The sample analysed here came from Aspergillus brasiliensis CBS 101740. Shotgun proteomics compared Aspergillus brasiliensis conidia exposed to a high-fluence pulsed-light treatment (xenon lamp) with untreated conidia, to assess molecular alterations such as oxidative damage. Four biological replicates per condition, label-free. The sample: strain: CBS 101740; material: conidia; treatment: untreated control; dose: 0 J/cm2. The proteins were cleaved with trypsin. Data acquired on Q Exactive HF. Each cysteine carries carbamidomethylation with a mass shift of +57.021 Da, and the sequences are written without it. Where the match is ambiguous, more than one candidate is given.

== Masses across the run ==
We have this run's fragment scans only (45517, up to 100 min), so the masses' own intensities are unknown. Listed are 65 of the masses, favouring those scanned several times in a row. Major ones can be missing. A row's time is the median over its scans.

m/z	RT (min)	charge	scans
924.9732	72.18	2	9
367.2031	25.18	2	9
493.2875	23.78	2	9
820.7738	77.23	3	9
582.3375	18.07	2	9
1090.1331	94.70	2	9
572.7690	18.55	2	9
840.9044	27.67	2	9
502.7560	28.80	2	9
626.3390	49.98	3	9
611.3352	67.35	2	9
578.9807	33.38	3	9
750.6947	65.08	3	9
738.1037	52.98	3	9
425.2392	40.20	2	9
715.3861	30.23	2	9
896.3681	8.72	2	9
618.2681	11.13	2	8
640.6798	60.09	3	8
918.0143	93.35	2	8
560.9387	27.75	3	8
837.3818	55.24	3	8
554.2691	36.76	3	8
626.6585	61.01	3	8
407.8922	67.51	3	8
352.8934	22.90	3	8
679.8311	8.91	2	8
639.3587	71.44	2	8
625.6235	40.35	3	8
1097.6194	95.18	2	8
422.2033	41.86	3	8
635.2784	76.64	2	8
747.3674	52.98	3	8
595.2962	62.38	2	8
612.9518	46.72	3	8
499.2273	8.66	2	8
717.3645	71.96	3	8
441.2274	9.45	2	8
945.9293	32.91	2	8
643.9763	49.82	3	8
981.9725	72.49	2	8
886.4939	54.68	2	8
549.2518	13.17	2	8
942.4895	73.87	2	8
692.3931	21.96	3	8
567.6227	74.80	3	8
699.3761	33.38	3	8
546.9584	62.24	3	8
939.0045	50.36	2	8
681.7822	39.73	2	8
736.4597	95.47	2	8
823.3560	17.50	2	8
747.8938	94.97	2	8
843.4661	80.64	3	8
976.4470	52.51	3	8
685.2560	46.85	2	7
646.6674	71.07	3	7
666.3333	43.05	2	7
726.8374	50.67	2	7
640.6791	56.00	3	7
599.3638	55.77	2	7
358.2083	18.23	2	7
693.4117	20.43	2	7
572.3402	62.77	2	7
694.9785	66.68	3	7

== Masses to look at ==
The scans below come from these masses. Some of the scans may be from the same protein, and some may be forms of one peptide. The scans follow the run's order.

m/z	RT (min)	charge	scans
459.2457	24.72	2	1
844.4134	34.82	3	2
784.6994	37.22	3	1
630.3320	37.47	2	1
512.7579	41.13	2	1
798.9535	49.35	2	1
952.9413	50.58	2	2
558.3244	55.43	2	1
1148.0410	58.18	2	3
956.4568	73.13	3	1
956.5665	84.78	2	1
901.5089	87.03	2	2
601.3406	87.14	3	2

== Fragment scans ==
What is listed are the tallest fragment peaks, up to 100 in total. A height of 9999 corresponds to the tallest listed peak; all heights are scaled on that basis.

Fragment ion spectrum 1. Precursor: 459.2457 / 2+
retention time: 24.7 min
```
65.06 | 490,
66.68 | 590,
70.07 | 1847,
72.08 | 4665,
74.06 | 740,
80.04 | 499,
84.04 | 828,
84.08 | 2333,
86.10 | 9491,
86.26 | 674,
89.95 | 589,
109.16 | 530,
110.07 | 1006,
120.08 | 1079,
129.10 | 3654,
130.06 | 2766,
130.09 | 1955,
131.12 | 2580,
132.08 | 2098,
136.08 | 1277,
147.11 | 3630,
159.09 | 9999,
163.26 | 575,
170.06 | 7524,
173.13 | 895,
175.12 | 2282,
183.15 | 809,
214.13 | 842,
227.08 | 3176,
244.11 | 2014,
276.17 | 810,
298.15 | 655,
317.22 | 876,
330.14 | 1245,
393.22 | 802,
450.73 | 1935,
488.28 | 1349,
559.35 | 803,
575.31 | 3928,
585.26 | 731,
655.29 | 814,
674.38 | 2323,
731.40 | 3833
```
What it could be:
#1 WGVSGNAVK, probability 0.99
Fragment assignments: 72.08 = immonium V, 84.08 = immonium K-NH3, 129.10 = y(1)-H2O, 130.09 = y(1)-NH3, 147.11 = y(1), 159.09 = immonium W, 244.11 = b(2), 317.22 = y(3), 330.14 = internal SGNA, 450.73 = prec-NH3(2+), 488.28 = y(5), 575.31 = y(6), 655.29 = b(7)-NH3, 674.38 = y(7), 731.40 = y(8)

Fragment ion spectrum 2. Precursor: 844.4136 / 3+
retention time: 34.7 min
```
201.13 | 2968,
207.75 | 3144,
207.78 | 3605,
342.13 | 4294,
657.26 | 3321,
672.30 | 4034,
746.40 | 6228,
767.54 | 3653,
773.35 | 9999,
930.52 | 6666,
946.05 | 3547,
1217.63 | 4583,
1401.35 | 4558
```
What it could be:
#1 NRDNATTPEDSLDTAALDQKVEK, probability 0.60
Fragment assignments: 342.13 = internal PED, 672.30 = b(6), 746.40 = y(6), 773.35 = b(7), 930.52 = y(8), 1217.63 = y(11)

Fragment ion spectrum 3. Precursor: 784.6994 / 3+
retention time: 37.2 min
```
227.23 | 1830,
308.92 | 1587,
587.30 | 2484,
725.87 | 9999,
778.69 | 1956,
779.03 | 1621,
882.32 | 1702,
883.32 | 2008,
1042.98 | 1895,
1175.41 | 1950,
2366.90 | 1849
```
What it could be:
#1 QHGADEFDPGRFPPPDHFQR as its M+2 isotope, probability 0.60
Fragment assignments: 587.30 = y(4), 725.87 = y(12)(2+), 882.32 = b(8)-H2O, 883.32 = b(8)-NH3, 1042.98 = y(18)(2+)

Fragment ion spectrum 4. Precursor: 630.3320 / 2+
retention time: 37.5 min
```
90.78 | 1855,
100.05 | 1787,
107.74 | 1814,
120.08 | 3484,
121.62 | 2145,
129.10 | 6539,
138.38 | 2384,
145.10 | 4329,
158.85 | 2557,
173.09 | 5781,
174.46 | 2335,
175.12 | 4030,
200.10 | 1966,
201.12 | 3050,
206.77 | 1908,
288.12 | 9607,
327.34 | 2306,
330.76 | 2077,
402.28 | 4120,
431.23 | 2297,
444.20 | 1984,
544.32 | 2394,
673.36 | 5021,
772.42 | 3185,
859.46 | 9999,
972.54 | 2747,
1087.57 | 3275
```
What it could be:
#1 TADLSVEIQQR, probability 0.99
Fragment assignments: 145.10 = a(2), 173.09 = b(2), 175.12 = y(1), 201.12 = internal LS, 288.12 = b(3), 431.23 = y(3), 544.32 = y(4), 673.36 = y(5), 772.42 = y(6), 859.46 = y(7), 972.54 = y(8), 1087.57 = y(9)

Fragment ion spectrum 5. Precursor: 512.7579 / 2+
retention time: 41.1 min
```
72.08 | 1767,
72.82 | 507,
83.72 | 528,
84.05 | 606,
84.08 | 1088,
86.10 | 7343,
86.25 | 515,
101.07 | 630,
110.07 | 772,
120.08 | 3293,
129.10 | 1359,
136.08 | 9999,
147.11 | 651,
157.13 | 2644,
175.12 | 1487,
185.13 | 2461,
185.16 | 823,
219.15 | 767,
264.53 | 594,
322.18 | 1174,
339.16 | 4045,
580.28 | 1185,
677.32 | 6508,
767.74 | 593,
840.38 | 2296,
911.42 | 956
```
What it could be:
#1 LAYPEEFR, probability 0.99
Fragment assignments: 84.05 = immonium E-H2O, 86.10 = immonium L/I, 120.08 = immonium F, 136.08 = immonium Y, 157.13 = a(2), 175.12 = y(1), 185.13 = b(2), 322.18 = y(2), 339.16 = y(5)(2+), 580.28 = y(4), 677.32 = y(5), 840.38 = y(6), 911.42 = y(7)

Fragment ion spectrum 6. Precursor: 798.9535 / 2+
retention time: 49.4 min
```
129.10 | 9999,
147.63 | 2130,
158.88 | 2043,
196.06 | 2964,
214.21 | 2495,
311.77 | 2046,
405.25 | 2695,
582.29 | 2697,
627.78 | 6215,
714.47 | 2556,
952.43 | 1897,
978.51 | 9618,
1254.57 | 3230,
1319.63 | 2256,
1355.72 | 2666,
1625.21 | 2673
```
What it could be:
#1 LKYTIPSVIYQSGK, probability 0.90
Fragment assignments: 129.10 = y(1)-H2O, 405.25 = b(3), 582.29 = y(5), 978.51 = y(9), 1355.72 = y(12)

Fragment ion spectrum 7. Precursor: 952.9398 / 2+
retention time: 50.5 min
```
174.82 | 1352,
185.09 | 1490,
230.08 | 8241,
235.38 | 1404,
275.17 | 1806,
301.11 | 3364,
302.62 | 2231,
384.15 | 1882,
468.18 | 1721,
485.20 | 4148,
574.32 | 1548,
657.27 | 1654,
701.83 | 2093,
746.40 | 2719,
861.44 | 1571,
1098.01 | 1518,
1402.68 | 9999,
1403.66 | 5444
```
What it could be:
#1 DNATTPEDSLDTAALDQK, probability 0.90
Fragment assignments: 230.08 = b(2), 275.17 = y(2), 301.11 = b(3), 384.15 = b(4)-H2O, 485.20 = b(5)-H2O, 574.32 = y(5), 657.27 = internal PEDSLD, 701.83 = y(13)(2+), 746.40 = y(7), 861.44 = y(8), 1402.68 = y(13)

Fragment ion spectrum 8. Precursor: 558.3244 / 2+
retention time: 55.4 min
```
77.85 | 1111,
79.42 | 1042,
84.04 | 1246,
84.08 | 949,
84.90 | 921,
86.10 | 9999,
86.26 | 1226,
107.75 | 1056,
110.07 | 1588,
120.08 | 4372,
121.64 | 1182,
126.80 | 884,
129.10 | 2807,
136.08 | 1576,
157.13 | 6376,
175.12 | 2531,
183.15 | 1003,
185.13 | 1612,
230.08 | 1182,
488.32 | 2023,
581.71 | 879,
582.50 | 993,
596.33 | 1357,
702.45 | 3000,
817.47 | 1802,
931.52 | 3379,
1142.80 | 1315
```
What it could be:
#1 ALNDTISLIR, probability 0.99
Fragment assignments: 86.10 = immonium L/I, 157.13 = a(2), 175.12 = y(1), 185.13 = b(2), 230.08 = internal ND, 488.32 = y(4), 702.45 = y(6), 817.47 = y(7), 931.52 = y(8)

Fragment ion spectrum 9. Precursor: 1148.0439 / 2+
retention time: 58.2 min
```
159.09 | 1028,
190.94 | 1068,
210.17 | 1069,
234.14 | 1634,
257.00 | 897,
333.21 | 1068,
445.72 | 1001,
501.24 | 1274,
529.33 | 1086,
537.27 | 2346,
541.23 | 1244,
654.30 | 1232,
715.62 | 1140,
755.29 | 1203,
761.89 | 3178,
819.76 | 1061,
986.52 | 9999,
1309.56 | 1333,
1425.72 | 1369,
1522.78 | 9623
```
What it could be:
#1 WGEGVDEPPENVPAGGEELVSK, probability 0.60
Fragment assignments: 159.09 = immonium W, 234.14 = y(2), 333.21 = y(3), 537.27 = internal PPENV, 541.23 = internal PAGGEE, 755.29 = b(7)-H2O, 761.89 = y(15)(2+), 986.52 = y(10), 1309.56 = b(12), 1425.72 = y(14), 1522.78 = y(15)

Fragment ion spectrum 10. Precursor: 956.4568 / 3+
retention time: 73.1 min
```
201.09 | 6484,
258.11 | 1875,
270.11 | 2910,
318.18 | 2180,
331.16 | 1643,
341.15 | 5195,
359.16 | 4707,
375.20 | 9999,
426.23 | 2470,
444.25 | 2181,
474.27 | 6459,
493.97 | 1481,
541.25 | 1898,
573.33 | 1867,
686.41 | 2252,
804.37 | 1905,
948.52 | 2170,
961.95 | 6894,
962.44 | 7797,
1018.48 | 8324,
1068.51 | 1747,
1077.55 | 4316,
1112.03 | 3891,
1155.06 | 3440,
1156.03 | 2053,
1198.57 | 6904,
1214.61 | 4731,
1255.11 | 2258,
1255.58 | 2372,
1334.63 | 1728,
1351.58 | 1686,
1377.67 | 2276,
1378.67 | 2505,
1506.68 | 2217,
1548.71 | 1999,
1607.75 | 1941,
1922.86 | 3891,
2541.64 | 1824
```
What it could be: no reliable match

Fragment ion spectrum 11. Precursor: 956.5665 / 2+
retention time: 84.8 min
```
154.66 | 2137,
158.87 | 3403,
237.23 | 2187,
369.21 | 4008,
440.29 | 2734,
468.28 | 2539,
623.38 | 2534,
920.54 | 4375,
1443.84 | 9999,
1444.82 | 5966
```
What it could be:
#1 APSLVPLAEIPTVSLLYK as its M+1 isotope, probability 0.60
Fragment assignments: 369.21 = b(4), 440.29 = a(5), 468.28 = b(5), 623.38 = y(5), 920.54 = y(8), 1443.84 = y(13)

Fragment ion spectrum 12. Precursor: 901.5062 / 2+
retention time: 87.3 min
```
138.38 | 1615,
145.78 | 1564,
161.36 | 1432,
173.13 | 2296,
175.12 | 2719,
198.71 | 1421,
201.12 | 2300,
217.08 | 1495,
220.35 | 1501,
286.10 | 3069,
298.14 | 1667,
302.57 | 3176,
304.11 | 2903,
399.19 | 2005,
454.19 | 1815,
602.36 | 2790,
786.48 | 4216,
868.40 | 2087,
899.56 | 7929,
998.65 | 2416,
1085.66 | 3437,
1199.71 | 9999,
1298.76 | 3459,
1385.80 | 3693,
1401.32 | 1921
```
What it could be:
#1 TDSLSVNSVLAIAATALR, probability 0.99
Fragment assignments: 173.13 = internal SL-CO, 175.12 = y(1), 201.12 = internal SL, 217.08 = b(2), 286.10 = b(3)-H2O, 304.11 = b(3), 399.19 = b(4)-H2O, 602.36 = y(6), 786.48 = y(8), 899.56 = y(9), 998.65 = y(10), 1085.66 = y(11), 1199.71 = y(12), 1298.76 = y(13), 1385.80 = y(14)

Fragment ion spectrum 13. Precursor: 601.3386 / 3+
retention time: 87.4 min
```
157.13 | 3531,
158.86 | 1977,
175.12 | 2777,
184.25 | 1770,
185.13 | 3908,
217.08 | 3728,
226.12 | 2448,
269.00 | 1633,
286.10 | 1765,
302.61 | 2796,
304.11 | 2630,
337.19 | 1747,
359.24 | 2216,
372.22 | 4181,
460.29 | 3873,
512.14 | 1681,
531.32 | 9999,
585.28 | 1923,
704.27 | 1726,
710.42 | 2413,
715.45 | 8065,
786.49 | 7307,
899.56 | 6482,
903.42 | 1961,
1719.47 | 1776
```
The same neutral mass as scan 12, in a different charge state and at about the same time. Shared peaks include that scan's b(2), b(3), y(1), y(8) and y(9).
What it could be:
#1 TDSLSVNSVLAIAATALR, probability 0.99
Fragment assignments: 157.13 = internal LA-CO, 175.12 = y(1), 185.13 = internal LA, 217.08 = b(2), 286.10 = b(3)-H2O, 304.11 = b(3), 359.24 = y(3), 460.29 = y(4), 531.32 = y(5), 585.28 = b(6)-H2O, 715.45 = y(7), 786.49 = y(8), 899.56 = y(9)

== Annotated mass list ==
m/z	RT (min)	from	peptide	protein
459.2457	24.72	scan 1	WGVSGNAVK	Uncharacterized protein (A0A1L9UUE7)
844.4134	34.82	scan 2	NRDNATTPEDSLDTAALDQKVEK (uncertain)	Uncharacterized protein (A0A1L9UUE7), if the peptide is right
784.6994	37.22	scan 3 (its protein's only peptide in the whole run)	QHGADEFDPGRFPPPDHFQR as its M+2 isotope (uncertain)	CipC-like antibiotic response protein (A0A1L9ULB4), if the peptide is right (rests on one peptide)
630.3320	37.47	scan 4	TADLSVEIQQR	AP-1 complex subunit gamma (A0A1L9UTV0)
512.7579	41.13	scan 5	LAYPEEFR	Uncharacterized protein (A0A1L9U5B3)
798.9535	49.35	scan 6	LKYTIPSVIYQSGK	Uncharacterized protein (A0A1L9UUE7)
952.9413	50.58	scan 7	DNATTPEDSLDTAALDQK	Uncharacterized protein (A0A1L9UUE7)
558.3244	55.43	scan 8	ALNDTISLIR	Macro domain-containing protein (A0A1L9UVY3)
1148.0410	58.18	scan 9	WGEGVDEPPENVPAGGEELVSK (uncertain)	Uncharacterized protein (A0A1L9UUE7), if the peptide is right
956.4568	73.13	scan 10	not assigned	-
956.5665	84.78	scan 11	APSLVPLAEIPTVSLLYK as its M+1 isotope (uncertain)	Macro domain-containing protein (A0A1L9UVY3), if the peptide is right
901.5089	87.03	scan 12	TDSLSVNSVLAIAATALR	Uncharacterized protein (A0A1L9V0N4)
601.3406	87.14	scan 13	TDSLSVNSVLAIAATALR	Uncharacterized protein (A0A1L9V0N4)

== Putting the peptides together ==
- Scans 1, 6 and 7: 3 peptides of Uncharacterized protein (ASPBRDRAFT_193969, A0A1L9UUE7). These scans cover residues 1352-1369, 1439-1447 and 1571-1584 of its 1728 residues. Scans 2 and 9 may belong here too.